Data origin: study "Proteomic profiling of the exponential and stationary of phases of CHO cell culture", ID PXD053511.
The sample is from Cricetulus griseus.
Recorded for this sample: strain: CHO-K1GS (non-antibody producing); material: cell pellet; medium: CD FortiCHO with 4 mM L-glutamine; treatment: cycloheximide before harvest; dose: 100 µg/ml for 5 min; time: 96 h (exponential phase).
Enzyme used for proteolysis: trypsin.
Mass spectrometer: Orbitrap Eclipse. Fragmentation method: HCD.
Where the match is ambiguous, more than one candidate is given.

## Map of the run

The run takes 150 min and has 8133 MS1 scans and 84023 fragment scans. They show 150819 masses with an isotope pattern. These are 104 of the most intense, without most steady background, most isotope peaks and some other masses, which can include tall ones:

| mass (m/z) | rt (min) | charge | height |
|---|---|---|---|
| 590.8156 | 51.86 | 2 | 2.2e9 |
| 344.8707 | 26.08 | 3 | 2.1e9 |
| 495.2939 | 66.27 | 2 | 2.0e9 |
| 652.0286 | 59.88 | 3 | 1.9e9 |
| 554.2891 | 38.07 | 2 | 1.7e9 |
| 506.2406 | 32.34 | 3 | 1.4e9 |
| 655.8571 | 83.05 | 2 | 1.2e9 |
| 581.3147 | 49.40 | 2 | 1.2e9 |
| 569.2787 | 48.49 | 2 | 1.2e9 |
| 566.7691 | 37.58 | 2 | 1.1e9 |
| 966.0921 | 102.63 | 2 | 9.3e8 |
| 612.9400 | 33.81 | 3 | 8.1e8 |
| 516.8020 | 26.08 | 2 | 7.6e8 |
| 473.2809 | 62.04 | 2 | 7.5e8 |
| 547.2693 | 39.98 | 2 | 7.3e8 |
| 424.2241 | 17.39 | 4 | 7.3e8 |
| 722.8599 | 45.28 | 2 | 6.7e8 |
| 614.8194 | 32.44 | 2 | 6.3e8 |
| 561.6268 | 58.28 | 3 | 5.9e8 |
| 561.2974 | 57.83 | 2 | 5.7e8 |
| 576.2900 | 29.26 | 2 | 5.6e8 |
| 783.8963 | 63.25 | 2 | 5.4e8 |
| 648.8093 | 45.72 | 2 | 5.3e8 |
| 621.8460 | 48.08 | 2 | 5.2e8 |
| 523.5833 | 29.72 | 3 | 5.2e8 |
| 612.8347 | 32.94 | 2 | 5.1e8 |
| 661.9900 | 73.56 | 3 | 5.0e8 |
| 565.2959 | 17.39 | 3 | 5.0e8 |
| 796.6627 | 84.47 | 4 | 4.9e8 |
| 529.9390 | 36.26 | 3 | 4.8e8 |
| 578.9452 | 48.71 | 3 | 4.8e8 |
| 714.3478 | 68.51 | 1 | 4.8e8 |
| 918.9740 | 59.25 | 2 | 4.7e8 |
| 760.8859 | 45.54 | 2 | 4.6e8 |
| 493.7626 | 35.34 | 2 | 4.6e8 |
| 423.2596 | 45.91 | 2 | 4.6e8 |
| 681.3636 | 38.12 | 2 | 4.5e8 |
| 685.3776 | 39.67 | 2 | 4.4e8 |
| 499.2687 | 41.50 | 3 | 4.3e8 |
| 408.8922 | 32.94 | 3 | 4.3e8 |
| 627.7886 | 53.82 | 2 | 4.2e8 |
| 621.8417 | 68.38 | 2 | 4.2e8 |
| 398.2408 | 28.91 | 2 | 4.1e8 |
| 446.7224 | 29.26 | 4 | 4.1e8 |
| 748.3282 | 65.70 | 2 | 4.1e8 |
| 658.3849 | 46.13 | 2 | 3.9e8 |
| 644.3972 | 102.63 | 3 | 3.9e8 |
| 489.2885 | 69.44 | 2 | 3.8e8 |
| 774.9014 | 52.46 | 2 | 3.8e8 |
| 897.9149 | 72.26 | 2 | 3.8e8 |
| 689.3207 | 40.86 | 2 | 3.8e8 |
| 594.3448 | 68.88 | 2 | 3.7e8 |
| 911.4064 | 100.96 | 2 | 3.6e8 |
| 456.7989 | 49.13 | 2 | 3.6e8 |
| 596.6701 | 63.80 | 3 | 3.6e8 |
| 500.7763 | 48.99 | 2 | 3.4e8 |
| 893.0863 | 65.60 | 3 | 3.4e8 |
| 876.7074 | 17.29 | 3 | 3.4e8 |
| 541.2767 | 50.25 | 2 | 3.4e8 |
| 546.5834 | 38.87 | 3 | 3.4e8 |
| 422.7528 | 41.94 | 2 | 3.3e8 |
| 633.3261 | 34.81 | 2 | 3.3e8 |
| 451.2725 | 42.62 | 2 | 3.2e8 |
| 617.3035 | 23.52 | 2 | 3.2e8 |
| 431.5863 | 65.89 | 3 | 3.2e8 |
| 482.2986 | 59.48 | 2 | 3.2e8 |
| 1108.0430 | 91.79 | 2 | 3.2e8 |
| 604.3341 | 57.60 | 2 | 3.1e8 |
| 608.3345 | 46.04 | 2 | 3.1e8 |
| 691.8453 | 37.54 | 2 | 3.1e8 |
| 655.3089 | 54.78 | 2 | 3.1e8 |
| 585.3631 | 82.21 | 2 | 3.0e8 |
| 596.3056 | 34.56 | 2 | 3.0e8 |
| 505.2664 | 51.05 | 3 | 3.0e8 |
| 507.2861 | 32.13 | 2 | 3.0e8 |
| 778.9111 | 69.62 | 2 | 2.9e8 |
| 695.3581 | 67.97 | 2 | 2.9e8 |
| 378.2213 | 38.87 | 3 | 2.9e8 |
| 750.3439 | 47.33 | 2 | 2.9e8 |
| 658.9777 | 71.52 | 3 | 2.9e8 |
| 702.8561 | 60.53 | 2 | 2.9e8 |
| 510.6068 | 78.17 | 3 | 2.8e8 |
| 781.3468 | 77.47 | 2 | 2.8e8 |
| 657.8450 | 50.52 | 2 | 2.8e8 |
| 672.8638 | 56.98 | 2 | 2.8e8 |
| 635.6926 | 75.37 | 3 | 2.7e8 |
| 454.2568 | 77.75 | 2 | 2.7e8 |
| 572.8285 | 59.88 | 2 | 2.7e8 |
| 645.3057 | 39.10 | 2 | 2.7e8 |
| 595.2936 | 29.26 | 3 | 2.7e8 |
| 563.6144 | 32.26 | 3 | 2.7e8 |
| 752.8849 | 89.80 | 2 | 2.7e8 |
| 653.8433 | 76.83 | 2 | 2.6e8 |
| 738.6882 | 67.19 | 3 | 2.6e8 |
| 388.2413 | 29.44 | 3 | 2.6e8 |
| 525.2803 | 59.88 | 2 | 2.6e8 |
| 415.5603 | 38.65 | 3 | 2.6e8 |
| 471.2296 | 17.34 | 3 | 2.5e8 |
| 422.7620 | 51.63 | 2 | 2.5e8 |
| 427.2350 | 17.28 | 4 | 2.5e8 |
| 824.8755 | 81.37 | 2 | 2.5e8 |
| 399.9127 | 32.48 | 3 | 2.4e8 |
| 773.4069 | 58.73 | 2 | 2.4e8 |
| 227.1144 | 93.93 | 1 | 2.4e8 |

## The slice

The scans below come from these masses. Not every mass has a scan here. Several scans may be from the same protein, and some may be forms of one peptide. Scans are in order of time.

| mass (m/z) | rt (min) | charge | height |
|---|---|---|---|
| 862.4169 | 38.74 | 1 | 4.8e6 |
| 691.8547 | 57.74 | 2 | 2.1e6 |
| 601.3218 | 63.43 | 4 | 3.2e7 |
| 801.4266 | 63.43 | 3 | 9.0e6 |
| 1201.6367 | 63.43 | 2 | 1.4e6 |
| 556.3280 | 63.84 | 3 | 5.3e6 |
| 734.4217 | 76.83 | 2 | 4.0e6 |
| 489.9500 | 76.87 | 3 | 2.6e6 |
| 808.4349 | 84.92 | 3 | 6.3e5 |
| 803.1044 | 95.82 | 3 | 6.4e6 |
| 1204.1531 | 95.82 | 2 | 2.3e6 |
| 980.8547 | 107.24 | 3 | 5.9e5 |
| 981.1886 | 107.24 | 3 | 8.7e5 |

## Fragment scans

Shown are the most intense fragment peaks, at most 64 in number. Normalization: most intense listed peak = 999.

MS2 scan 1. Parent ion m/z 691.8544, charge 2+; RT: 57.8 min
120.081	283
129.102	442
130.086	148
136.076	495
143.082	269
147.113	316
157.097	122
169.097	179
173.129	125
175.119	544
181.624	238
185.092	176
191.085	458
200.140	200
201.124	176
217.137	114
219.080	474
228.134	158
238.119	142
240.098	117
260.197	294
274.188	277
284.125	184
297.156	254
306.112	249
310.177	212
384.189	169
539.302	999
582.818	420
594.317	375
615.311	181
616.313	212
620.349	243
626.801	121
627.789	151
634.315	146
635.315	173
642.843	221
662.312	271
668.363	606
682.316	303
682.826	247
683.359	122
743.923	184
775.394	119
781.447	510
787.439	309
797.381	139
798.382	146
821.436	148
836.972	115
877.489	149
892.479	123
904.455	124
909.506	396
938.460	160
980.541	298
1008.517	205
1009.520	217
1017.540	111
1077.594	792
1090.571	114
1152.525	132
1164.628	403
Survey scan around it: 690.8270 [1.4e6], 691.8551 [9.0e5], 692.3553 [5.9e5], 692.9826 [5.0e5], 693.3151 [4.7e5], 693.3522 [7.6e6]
Interpretation: SMSPAQLGSTIYK
Chance of being right: 99%
Also possible: none
Source protein: Succinate--CoA ligase [ADP/GDP-forming] subunit alpha, mitochondrial (Suclg1, A0A8C2LLF2)
Peak labels:
  129.102 y1-H2O
  130.086 y1-NH3
  136.076 imm(Y)
  147.113 y1
  157.097 int(SP-CO)
  169.097 int(PA)
  185.092 int(SP)
  191.085 a2
  219.080 b2
  297.156 int(PAQ)
  306.112 b3
  310.177 y2
  384.189 int(SPAQ)
  539.302 y10++
  582.818 y11++
  594.317 y5-NH3
  668.363 y6
  781.447 y7
  892.479 y8-NH3
  909.506 y8
  980.541 y9
  1077.594 y10
  1164.628 y11

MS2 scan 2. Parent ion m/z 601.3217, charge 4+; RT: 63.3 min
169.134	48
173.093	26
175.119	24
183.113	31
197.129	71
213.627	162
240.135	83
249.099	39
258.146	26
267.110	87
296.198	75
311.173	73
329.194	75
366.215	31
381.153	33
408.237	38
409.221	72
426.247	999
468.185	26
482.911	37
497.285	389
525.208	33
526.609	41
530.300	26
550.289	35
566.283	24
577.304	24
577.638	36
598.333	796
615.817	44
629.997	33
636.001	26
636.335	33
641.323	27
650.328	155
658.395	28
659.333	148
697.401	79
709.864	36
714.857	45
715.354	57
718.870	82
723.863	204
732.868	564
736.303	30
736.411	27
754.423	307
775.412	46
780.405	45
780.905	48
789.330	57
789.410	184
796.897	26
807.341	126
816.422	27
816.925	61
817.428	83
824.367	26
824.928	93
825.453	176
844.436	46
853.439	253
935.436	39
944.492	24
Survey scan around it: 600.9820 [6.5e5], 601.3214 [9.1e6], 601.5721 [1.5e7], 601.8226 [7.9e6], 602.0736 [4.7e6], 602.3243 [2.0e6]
Interpretation: EHNSGPNAKPVVSFIAGVTAPPGR
Chance of being right: 99%
Also possible: none
Source protein: Succinate--CoA ligase [ADP/GDP-forming] subunit alpha, mitochondrial (Suclg1, A0A8C2LLF2)
Peak labels:
  169.134 int(PV-CO)
  173.093 int(TA)
  175.119 y1
  197.129 int(PV)
  213.627 y4++
  240.135 int(GVT-H2O)
  249.099 b2-H2O
  258.146 int(GVT)
  267.110 b2
  296.198 int(PVV)
  329.194 y3
  381.153 b3
  408.237 y4-H2O
  409.221 y4-NH3
  426.247 y4
  468.185 b4
  497.285 y5
  525.208 b5
  526.609 b15+++
  530.300 int(PVVSF)
  550.289 b16+++
  566.283 b11++
  598.333 y6
  615.817 b12++
  636.001 b19+++
  636.335 b19+++ isotope
  650.328 b13-H2O++
  659.333 b13++
  697.401 y7
  723.863 b14-H2O++
  732.868 b14++
  736.303 b7
  736.411 y8-H2O
  754.423 y8
  780.405 b15-H2O++
  780.905 b15-H2O++ isotope
  789.330 b8-H2O
  789.410 b15++
  807.341 b8
  816.422 b16-NH3++
  824.928 b16++
  825.453 y9
  844.436 b17-H2O++
  853.439 b17++
  935.436 b9
  944.492 b19-H2O++

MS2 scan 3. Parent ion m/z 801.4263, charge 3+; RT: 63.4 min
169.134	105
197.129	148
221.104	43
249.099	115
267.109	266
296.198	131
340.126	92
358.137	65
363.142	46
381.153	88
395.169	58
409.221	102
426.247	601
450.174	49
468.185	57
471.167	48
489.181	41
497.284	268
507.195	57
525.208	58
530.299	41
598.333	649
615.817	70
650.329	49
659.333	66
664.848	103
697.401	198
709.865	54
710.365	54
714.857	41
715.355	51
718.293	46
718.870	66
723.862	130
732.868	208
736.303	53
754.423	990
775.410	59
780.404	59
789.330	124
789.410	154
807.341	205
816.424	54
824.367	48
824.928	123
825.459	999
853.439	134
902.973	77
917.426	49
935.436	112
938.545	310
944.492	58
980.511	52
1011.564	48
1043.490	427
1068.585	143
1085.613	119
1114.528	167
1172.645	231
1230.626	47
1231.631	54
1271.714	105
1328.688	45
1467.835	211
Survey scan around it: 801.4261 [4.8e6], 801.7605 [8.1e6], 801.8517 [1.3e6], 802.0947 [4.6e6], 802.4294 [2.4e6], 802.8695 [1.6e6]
The same neutral mass as scan 2, at another charge and at about the same time. Recurring here: scan 2's b16++, b17++, y4, y5, y6, y7, y8 and y9.
Interpretation: EHNSGPNAKPVVSFIAGVTAPPGR
Chance of being right: 99%
Also possible: none
Source protein: Succinate--CoA ligase [ADP/GDP-forming] subunit alpha, mitochondrial (Suclg1, A0A8C2LLF2)
Peak labels:
  169.134 int(PV-CO)
  197.129 int(PV)
  249.099 b2-H2O
  267.109 b2
  296.198 int(PVV)
  363.142 b3-H2O
  381.153 b3
  395.169 b8-H2O++
  409.221 y4-NH3
  426.247 y4
  450.174 b4-H2O
  468.185 b4
  497.284 y5
  507.195 b5-H2O
  525.208 b5
  530.299 int(PVVSF)
  598.333 y6
  615.817 b12++
  650.329 b13-H2O++
  659.333 b13++
  697.401 y7
  718.293 b7-H2O
  723.862 b14-H2O++
  732.868 b14++
  736.303 b7
  754.423 y8
  780.404 b15-H2O++
  789.330 b8-H2O
  789.410 b15++
  807.341 b8
  824.928 b16++
  825.459 y9
  853.439 b17++
  902.973 b18++
  917.426 b9-H2O
  935.436 b9
  938.545 y10
  944.492 b19-H2O++
  980.511 b20-NH3++
  1011.564 y21++
  1068.585 y22++
  1085.613 y11
  1114.528 b11-NH3
  1172.645 y12
  1230.626 b12
  1231.631 b12 isotope
  1271.714 y13
  1467.835 y15

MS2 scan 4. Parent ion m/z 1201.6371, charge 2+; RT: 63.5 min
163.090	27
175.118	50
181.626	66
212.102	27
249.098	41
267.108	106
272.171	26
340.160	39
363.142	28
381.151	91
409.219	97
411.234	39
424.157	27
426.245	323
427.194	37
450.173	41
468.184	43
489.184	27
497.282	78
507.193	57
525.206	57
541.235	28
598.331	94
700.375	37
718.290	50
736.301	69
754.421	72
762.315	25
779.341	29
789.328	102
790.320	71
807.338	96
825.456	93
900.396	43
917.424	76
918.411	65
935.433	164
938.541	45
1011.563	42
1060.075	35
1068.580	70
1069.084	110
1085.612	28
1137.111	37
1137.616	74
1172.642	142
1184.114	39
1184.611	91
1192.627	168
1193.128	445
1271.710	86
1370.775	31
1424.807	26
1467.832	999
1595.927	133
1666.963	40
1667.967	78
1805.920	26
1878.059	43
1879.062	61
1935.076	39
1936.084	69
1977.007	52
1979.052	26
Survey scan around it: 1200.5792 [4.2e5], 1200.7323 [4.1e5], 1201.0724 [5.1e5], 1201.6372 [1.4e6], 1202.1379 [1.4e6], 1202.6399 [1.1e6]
Same neutral mass as scan 2, in a different charge state and at about the same time. The peaks in common include that scan's b8, b9, y1, y4, y5, y6, y8 and y9.
Interpretation: EHNSGPNAKPVVSFIAGVTAPPGR
Chance of being right: 99%
Also possible: none
Source protein: Succinate--CoA ligase [ADP/GDP-forming] subunit alpha, mitochondrial (Suclg1, A0A8C2LLF2)
Peak labels:
  175.118 y1
  212.102 int(PN)
  249.098 b2-H2O
  267.108 b2
  340.160 int(GPNA)
  363.142 b3-H2O
  381.151 b3
  409.219 y4-NH3
  411.234 int(PNAK)
  426.245 y4
  450.173 b4-H2O
  468.184 b4
  497.282 y5
  507.193 b5-H2O
  525.206 b5
  598.331 y6
  718.290 b7-H2O
  736.301 b7
  754.421 y8
  779.341 a8
  789.328 b8-H2O
  807.338 b8
  825.456 y9
  917.424 b9-H2O
  918.411 b9-NH3
  935.433 b9
  938.541 y10
  1011.563 y21++
  1060.075 y22-NH3++
  1068.580 y22++
  1069.084 y22++ isotope
  1085.612 y11
  1137.111 y23++
  1137.616 y23++ isotope
  1172.642 y12
  1192.627 parent-H2O++
  1193.128 parent-NH3++
  1271.710 y13
  1370.775 y14
  1467.832 y15
  1595.927 y16
  1666.963 y17
  1667.967 y17 isotope
  1878.059 y19
  1879.062 y19 isotope
  1935.076 y20
  1936.084 y20 isotope
  1977.007 b20

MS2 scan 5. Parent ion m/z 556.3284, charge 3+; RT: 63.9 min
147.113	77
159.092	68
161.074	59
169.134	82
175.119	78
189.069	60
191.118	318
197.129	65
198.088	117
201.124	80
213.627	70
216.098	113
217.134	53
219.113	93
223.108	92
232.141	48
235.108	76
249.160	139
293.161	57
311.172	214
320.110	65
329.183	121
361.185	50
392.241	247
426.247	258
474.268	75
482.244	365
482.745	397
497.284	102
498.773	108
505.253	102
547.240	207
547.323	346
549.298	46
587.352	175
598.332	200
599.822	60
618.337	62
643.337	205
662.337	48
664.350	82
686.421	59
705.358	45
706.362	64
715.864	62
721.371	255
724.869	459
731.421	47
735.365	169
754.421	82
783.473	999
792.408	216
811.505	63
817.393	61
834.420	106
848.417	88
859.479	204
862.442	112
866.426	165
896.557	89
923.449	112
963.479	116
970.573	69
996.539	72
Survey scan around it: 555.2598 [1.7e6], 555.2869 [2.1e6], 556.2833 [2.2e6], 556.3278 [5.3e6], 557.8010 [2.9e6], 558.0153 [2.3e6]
Relative to scan 3, the neutral mass is about 735.29 Da lighter. The peaks in common include that scan's y4, y5, y6 and y8.
Interpretation: AKPVVSFIAGVTAPPGR
Chance of being right: 90%
Also possible: none
Source protein: Succinate--CoA ligase [ADP/GDP-forming] subunit alpha, mitochondrial (Suclg1, A0A8C2LLF2)
Peak labels:
  175.119 y1
  213.627 y4++
  232.141 y2
  426.247 y4
  497.284 y5
  598.332 y6
  754.421 y8
  970.573 b10

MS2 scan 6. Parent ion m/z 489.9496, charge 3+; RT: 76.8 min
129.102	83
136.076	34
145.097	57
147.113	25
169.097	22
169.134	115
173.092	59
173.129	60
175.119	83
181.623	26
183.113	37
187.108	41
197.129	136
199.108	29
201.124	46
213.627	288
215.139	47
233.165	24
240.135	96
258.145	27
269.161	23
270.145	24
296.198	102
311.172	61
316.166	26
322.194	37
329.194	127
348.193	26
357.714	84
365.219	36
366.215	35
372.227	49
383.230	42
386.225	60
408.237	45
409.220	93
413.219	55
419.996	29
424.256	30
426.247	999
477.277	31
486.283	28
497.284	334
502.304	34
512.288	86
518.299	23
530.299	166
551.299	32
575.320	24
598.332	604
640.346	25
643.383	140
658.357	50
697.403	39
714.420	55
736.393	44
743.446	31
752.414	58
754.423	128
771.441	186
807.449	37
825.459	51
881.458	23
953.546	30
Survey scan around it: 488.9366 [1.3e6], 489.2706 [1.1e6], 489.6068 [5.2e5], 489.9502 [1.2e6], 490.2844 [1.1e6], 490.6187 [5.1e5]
Against scan 5, this peptide measures about 199.14 Da lighter. Shared peaks include that scan's y1, y4, y4++, y5, y6 and y8. Moved by the same mass: scan 5's b10 to 771.441 (b8 here).
Interpretation: PVVSFIAGVTAPPGR
Chance of being right: 99%
Also possible: none
Source protein: Succinate--CoA ligase [ADP/GDP-forming] subunit alpha, mitochondrial (Suclg1, A0A8C2LLF2)
Peak labels:
  145.097 int(TA-CO)
  169.097 int(AP)
  169.134 a2
  173.092 int(TA)
  173.129 int(VT-CO)
  175.119 y1
  183.113 int(VT-H2O)
  187.108 int(VS)
  197.129 b2
  201.124 int(VT)
  213.627 y4++
  240.135 int(GVT-H2O)
  258.145 int(GVT)
  270.145 int(TAP)
  296.198 b3
  329.194 y3
  348.193 int(SFI)
  365.219 b4-H2O
  383.230 b4
  408.237 y4-H2O
  409.220 y4-NH3
  426.247 y4
  497.284 y5
  502.304 a5
  512.288 b5-H2O
  530.299 b5
  598.332 y6
  643.383 b6
  697.403 y7
  714.420 b7
  743.446 a8
  754.423 y8
  771.441 b8
  807.449 y9-H2O
  825.459 y9
  953.546 b10-H2O

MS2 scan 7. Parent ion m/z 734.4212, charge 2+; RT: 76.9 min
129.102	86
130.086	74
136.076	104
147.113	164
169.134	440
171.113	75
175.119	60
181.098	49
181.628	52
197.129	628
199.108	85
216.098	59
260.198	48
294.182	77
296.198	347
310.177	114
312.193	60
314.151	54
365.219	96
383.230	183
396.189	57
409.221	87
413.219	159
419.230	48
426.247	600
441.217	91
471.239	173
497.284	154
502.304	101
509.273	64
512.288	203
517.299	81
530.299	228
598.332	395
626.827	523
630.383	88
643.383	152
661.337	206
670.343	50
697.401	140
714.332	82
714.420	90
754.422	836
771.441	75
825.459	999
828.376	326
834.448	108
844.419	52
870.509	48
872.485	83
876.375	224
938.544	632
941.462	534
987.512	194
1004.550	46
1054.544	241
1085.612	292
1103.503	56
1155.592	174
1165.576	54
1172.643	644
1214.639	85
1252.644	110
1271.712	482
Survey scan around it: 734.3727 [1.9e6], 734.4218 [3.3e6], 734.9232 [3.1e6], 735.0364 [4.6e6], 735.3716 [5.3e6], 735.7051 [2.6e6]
Same neutral mass as scan 6, in a different charge state and at about the same time. The peaks in common include that scan's b8, y1, y4, y5, y6, y7, y8 and y9.
Interpretation: PVVSFIAGVTAPPGR
Chance of being right: 99%
Also possible: none
Source protein: Succinate--CoA ligase [ADP/GDP-forming] subunit alpha, mitochondrial (Suclg1, A0A8C2LLF2)
Peak labels:
  169.134 a2
  175.119 y1
  197.129 b2
  296.198 b3
  365.219 b4-H2O
  383.230 b4
  409.221 y4-NH3
  419.230 int(SFIA)
  426.247 y4
  497.284 y5
  502.304 a5
  512.288 b5-H2O
  530.299 b5
  598.332 y6
  643.383 b6
  697.401 y7
  714.420 b7
  754.422 y8
  771.441 b8
  825.459 y9
  870.509 b9
  938.544 y10
  1085.612 y11
  1172.643 y12
  1271.712 y13

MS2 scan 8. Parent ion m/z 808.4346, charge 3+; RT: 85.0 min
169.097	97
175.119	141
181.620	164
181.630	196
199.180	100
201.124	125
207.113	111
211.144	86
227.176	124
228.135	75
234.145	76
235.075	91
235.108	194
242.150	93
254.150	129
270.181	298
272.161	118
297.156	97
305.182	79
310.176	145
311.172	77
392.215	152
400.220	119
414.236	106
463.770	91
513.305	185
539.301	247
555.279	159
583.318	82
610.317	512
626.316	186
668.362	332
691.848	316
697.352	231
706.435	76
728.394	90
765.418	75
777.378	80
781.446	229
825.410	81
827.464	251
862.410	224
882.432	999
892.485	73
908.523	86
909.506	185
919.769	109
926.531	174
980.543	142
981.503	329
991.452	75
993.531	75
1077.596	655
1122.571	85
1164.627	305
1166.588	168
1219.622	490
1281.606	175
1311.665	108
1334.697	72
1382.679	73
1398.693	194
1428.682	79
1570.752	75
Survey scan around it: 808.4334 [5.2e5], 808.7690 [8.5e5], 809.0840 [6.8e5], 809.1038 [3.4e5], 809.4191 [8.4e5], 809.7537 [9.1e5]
Against scan 1, the neutral mass is about 1040.59 Da heavier. Recurring here: scan 1's y2, y6, y7, y8, y9, y10, y10++ and y11.
Interpretation: ISALQSAGVVVSM[Oxidation]SPAQLGSTIYK
Chance of being right: 99%
Also possible: none
Source protein: Succinate--CoA ligase [ADP/GDP-forming] subunit alpha, mitochondrial (Suclg1, A0A8C2LLF2)
Peak labels:
  201.124 b2
  228.135 int(AGV)
  254.150 b3-H2O
  272.161 b3
  297.156 int(PAQ)
  310.176 y2
  400.220 int(SALQ)
  513.305 b5
  539.301 y10++
  668.362 y6
  728.394 b8
  781.446 y7
  827.464 b9
  892.485 y8-NH3
  908.523 b10-H2O
  909.506 y8
  926.531 b10
  980.543 y9
  1077.596 y10
  1164.627 y11
  1311.665 y12
  1334.697 y13-CH4SO
  1398.693 y13

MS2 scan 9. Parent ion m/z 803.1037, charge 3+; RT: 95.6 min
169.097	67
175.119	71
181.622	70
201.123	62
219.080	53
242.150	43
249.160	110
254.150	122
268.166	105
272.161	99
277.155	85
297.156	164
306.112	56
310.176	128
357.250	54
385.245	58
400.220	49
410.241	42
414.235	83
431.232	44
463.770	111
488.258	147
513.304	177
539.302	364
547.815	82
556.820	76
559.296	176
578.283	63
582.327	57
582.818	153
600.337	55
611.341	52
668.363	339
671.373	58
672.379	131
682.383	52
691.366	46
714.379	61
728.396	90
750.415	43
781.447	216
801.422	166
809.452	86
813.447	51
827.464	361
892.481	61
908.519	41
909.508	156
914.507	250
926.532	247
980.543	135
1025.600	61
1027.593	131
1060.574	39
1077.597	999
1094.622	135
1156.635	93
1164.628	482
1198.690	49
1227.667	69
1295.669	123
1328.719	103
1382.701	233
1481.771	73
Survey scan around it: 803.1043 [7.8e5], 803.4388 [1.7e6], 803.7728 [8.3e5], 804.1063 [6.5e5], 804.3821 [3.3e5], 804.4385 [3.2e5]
Against scan 8, this peptide measures about 15.99 Da lighter. Recurring here: scan 8's y2, y6, y7, y8, y9, y10, y10++ and y11. Shifted by that mass: that scan's y12 to 1295.669, y13 to 1382.701.
Interpretation: ISALQSAGVVVSMSPAQLGSTIYK
Chance of being right: 99%
Also possible: none
Source protein: Succinate--CoA ligase [ADP/GDP-forming] subunit alpha, mitochondrial (Suclg1, A0A8C2LLF2)
Peak labels:
  169.097 int(PA)
  201.123 b2
  219.080 int(SM)
  242.150 int(LQ)
  249.160 int(IY-CO)
  254.150 b3-H2O
  272.161 b3
  277.155 int(IY)
  297.156 int(PAQ)
  306.112 int(SMS)
  310.176 y2
  357.250 a4
  385.245 b4
  400.220 int(SALQ)
  410.241 int(PAQL)
  513.304 b5
  539.302 y10++
  582.327 b6-H2O
  582.818 y11++
  600.337 b6
  611.341 y5
  668.363 y6
  671.373 b7
  728.396 b8
  781.447 y7
  809.452 b9-H2O
  827.464 b9
  892.481 y8-NH3
  908.519 b10-H2O
  909.508 y8
  926.532 b10
  980.543 y9
  1025.600 b11
  1060.574 y10-NH3
  1077.597 y10
  1094.622 b12-H2O
  1164.628 y11
  1295.669 y12
  1382.701 y13
  1481.771 y14

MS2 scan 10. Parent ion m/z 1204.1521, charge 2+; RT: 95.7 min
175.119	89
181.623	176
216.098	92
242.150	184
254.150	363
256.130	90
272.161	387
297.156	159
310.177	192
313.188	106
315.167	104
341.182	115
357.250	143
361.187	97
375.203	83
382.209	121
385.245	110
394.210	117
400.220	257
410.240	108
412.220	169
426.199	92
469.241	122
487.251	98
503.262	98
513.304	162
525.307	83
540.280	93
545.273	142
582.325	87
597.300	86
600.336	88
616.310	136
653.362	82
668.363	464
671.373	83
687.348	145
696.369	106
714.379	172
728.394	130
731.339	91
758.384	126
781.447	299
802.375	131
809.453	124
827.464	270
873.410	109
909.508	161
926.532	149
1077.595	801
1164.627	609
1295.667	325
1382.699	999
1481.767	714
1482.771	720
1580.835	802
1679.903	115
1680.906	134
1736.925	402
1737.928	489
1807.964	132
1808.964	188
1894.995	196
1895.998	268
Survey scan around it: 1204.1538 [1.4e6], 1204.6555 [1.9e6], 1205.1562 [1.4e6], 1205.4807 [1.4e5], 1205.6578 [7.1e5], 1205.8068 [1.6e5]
Same neutral mass as scan 9, at another charge and at about the same time. Recurring here: scan 9's y6, y7, y8, y10, y11, y12, y13 and y14.
Interpretation: ISALQSAGVVVSMSPAQLGSTIYK
Chance of being right: 99%
Also possible: none
Source protein: Succinate--CoA ligase [ADP/GDP-forming] subunit alpha, mitochondrial (Suclg1, A0A8C2LLF2)
Peak labels:
  216.098 int(QS)
  242.150 int(LQ)
  254.150 b3-H2O
  256.130 int(SPA)
  272.161 b3
  297.156 int(PAQ)
  310.177 y2
  313.188 int(ALQ)
  315.167 int(SAGV)
  357.250 a4
  385.245 b4
  400.220 int(SALQ)
  410.240 int(PAQL)
  513.304 b5
  582.325 b6-H2O
  600.336 b6
  653.362 b7-H2O
  668.363 y6
  671.373 b7
  728.394 b8
  781.447 y7
  809.453 b9-H2O
  827.464 b9
  909.508 y8
  926.532 b10
  1077.595 y10
  1164.627 y11
  1295.667 y12
  1382.699 y13
  1481.767 y14
  1482.771 y14 isotope
  1580.835 y15
  1679.903 y16
  1680.906 y16 isotope
  1736.925 y17
  1737.928 y17 isotope
  1807.964 y18
  1808.964 y18 isotope
  1894.995 y19
  1895.998 y19 isotope

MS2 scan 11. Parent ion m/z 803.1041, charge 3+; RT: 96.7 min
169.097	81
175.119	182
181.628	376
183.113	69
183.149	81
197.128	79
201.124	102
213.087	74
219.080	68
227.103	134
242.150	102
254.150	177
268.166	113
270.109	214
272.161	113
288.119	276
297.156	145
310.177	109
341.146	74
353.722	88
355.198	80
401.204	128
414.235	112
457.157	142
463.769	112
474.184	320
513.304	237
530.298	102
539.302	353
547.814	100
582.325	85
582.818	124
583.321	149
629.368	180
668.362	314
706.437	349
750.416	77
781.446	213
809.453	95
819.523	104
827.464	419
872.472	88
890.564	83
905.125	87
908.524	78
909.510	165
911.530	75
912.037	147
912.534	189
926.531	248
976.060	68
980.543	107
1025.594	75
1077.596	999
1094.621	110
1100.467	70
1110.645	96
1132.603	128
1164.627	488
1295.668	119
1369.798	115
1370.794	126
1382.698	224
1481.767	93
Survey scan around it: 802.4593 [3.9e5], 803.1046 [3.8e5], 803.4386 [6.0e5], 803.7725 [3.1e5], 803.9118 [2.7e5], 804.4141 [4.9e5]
Same neutral mass as scan 10, in a different charge state. The peaks in common include that scan's y6, y7, y8, y10, y11, y12, y13 and y14.
Interpretation: ISALQSAGVVVSMSPAQLGSTIYK
Chance of being right: 99%
Also possible: none
Source protein: Succinate--CoA ligase [ADP/GDP-forming] subunit alpha, mitochondrial (Suclg1, A0A8C2LLF2)
Peak labels:
  169.097 int(PA)
  183.113 b2-H2O
  201.124 b2
  219.080 int(SM)
  242.150 int(LQ)
  254.150 b3-H2O
  272.161 b3
  297.156 int(PAQ)
  310.177 y2
  513.304 b5
  530.298 y10-H2O++
  539.302 y10++
  582.325 b6-H2O
  582.818 y11++
  583.321 y11++ isotope
  668.362 y6
  781.446 y7
  809.453 b9-H2O
  827.464 b9
  908.524 b10-H2O
  909.510 y8
  926.531 b10
  980.543 y9
  1025.594 b11
  1077.596 y10
  1094.621 b12-H2O
  1164.627 y11
  1295.668 y12
  1382.698 y13
  1481.767 y14

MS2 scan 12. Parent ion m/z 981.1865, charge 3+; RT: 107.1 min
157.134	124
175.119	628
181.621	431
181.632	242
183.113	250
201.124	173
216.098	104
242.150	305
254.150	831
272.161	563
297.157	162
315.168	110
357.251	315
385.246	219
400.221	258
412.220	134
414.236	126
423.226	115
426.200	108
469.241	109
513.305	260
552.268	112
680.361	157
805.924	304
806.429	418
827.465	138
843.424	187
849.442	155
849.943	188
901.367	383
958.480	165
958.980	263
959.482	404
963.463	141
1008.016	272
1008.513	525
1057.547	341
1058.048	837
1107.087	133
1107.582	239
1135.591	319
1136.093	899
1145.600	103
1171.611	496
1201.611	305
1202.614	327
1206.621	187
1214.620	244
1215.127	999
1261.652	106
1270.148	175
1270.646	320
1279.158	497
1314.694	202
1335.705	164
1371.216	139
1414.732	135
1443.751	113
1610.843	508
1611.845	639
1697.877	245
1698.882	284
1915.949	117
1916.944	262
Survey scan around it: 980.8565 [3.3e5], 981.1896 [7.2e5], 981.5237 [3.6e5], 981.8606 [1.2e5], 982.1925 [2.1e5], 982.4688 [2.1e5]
Against scan 11, the neutral mass is about 534.25 Da heavier. Shared peaks include scan 11's b2, b3, b5 and b9. Moved by the same mass, divided by the ion's charge: scan 11's y8 to 1443.751 (y12 here), y10 to 1611.845 (y14 here), y10++ to 806.429 (y14++ here), y11 to 1698.882 (y15 here), y11++ to 849.943 (y15++ here).
Interpretation: ISALQSAGVVVSMSPAQ[Deamidated]LGSTIYKEFEK
Chance of being right: 98%
Also possible: none
Source protein: Succinate--CoA ligase [ADP/GDP-forming] subunit alpha, mitochondrial (Suclg1, A0A8C2LLF2)
Peak labels:
  183.113 b2-H2O
  201.124 b2
  216.098 int(QS)
  242.150 int(LQ)
  254.150 b3-H2O
  272.161 b3
  315.168 int(SAGV)
  357.251 a4
  385.246 b4
  400.221 int(SALQ)
  423.226 y3
  513.305 b5
  552.268 y4
  680.361 y5
  806.429 y14++
  827.465 b9
  843.424 y6
  849.943 y15++
  958.980 y17++
  959.482 y17++ isotope
  1008.513 y18++
  1057.547 y8
  1058.048 y19++
  1107.582 y20++
  1136.093 y21++
  1171.611 y22++
  1201.611 y10
  1202.614 y10 isotope
  1206.621 y23-NH3++
  1215.127 y23++
  1270.148 y24-H2O++
  1270.646 y24-NH3++
  1279.158 y24++
  1314.694 y11
  1335.705 y25++
  1371.216 y26++
  1414.732 y27++
  1443.751 y12
  1610.843 b17-NH3
  1611.845 y14
  1698.882 y15
  1916.944 y17

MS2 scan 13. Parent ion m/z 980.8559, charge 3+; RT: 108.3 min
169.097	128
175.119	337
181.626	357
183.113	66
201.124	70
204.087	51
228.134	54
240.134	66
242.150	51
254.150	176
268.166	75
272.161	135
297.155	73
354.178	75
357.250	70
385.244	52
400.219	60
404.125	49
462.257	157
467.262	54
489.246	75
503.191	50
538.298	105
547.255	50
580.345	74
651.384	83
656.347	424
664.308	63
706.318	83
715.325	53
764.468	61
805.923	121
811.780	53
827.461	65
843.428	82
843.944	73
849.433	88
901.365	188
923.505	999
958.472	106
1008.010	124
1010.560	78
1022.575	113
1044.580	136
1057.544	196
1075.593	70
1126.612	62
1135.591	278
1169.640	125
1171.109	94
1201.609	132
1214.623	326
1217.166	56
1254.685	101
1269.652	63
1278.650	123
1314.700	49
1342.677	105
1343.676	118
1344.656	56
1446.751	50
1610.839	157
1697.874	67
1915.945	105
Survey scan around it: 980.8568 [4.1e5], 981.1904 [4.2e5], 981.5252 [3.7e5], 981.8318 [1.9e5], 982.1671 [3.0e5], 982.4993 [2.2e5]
Relative to scan 12, the neutral mass is about 0.99 Da lighter. Shared peaks include that scan's b2, b3, b4, b9, y6, y10 and y11. Moved by the same mass, divided by the ion's charge: that scan's y14 to 1610.839, y14++ to 805.923, y15 to 1697.874, y15++ to 849.433, y17 to 1915.945.
Interpretation: ISALQSAGVVVSMSPAQLGSTIYKEFEK
Chance of being right: 99%
Also possible: none
Source protein: Succinate--CoA ligase [ADP/GDP-forming] subunit alpha, mitochondrial (Suclg1, A0A8C2LLF2)
Peak labels:
  183.113 b2-H2O
  201.124 b2
  228.134 int(AGV)
  254.150 b3-H2O
  272.161 b3
  297.155 int(PAQ)
  357.250 a4
  385.244 b4
  400.219 int(SALQ)
  467.262 int(PAQLG)
  805.923 y14++
  827.461 b9
  843.428 y6
  849.433 y15++
  958.472 y17++
  1008.010 y18++
  1135.591 y21++
  1171.109 y22++
  1201.609 y10
  1214.623 y23++
  1269.652 y24-H2O++
  1278.650 y24++
  1314.700 y11
  1610.839 y14
  1697.874 y15
  1915.945 y17

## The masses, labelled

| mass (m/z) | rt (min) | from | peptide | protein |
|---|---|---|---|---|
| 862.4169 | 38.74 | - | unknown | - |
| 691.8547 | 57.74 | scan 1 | SMSPAQLGSTIYK | Suclg1 |
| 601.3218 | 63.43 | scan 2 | EHNSGPNAKPVVSFIAGVTAPPGR | Suclg1 |
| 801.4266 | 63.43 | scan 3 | EHNSGPNAKPVVSFIAGVTAPPGR | Suclg1 |
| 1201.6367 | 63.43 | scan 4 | EHNSGPNAKPVVSFIAGVTAPPGR | Suclg1 |
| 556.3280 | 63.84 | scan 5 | AKPVVSFIAGVTAPPGR | Suclg1 |
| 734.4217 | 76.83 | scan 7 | PVVSFIAGVTAPPGR | Suclg1 |
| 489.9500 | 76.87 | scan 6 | PVVSFIAGVTAPPGR | Suclg1 |
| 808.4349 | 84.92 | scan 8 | ISALQSAGVVVSM[Oxidation]SPAQLGSTIYK | Suclg1 |
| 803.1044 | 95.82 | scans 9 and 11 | ISALQSAGVVVSMSPAQLGSTIYK | Suclg1 |
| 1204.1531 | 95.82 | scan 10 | ISALQSAGVVVSMSPAQLGSTIYK | Suclg1 |
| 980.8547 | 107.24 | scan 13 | ISALQSAGVVVSMSPAQLGSTIYKEFEK | Suclg1 |
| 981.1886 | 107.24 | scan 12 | ISALQSAGVVVSMSPAQ[Deamidated]LGSTIYKEFEK | Suclg1 |

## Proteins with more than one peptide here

- Scans 1, 2, 3, 4, 5, 6, 7, 8, 9, 10, 11, 12 and 13: 6 peptides of Succinate--CoA ligase [ADP/GDP-forming] subunit alpha, mitochondrial (Suclg1, A0A8C2LLF2). These scans cover residues 272-295 and 315-342 of its 346 residues.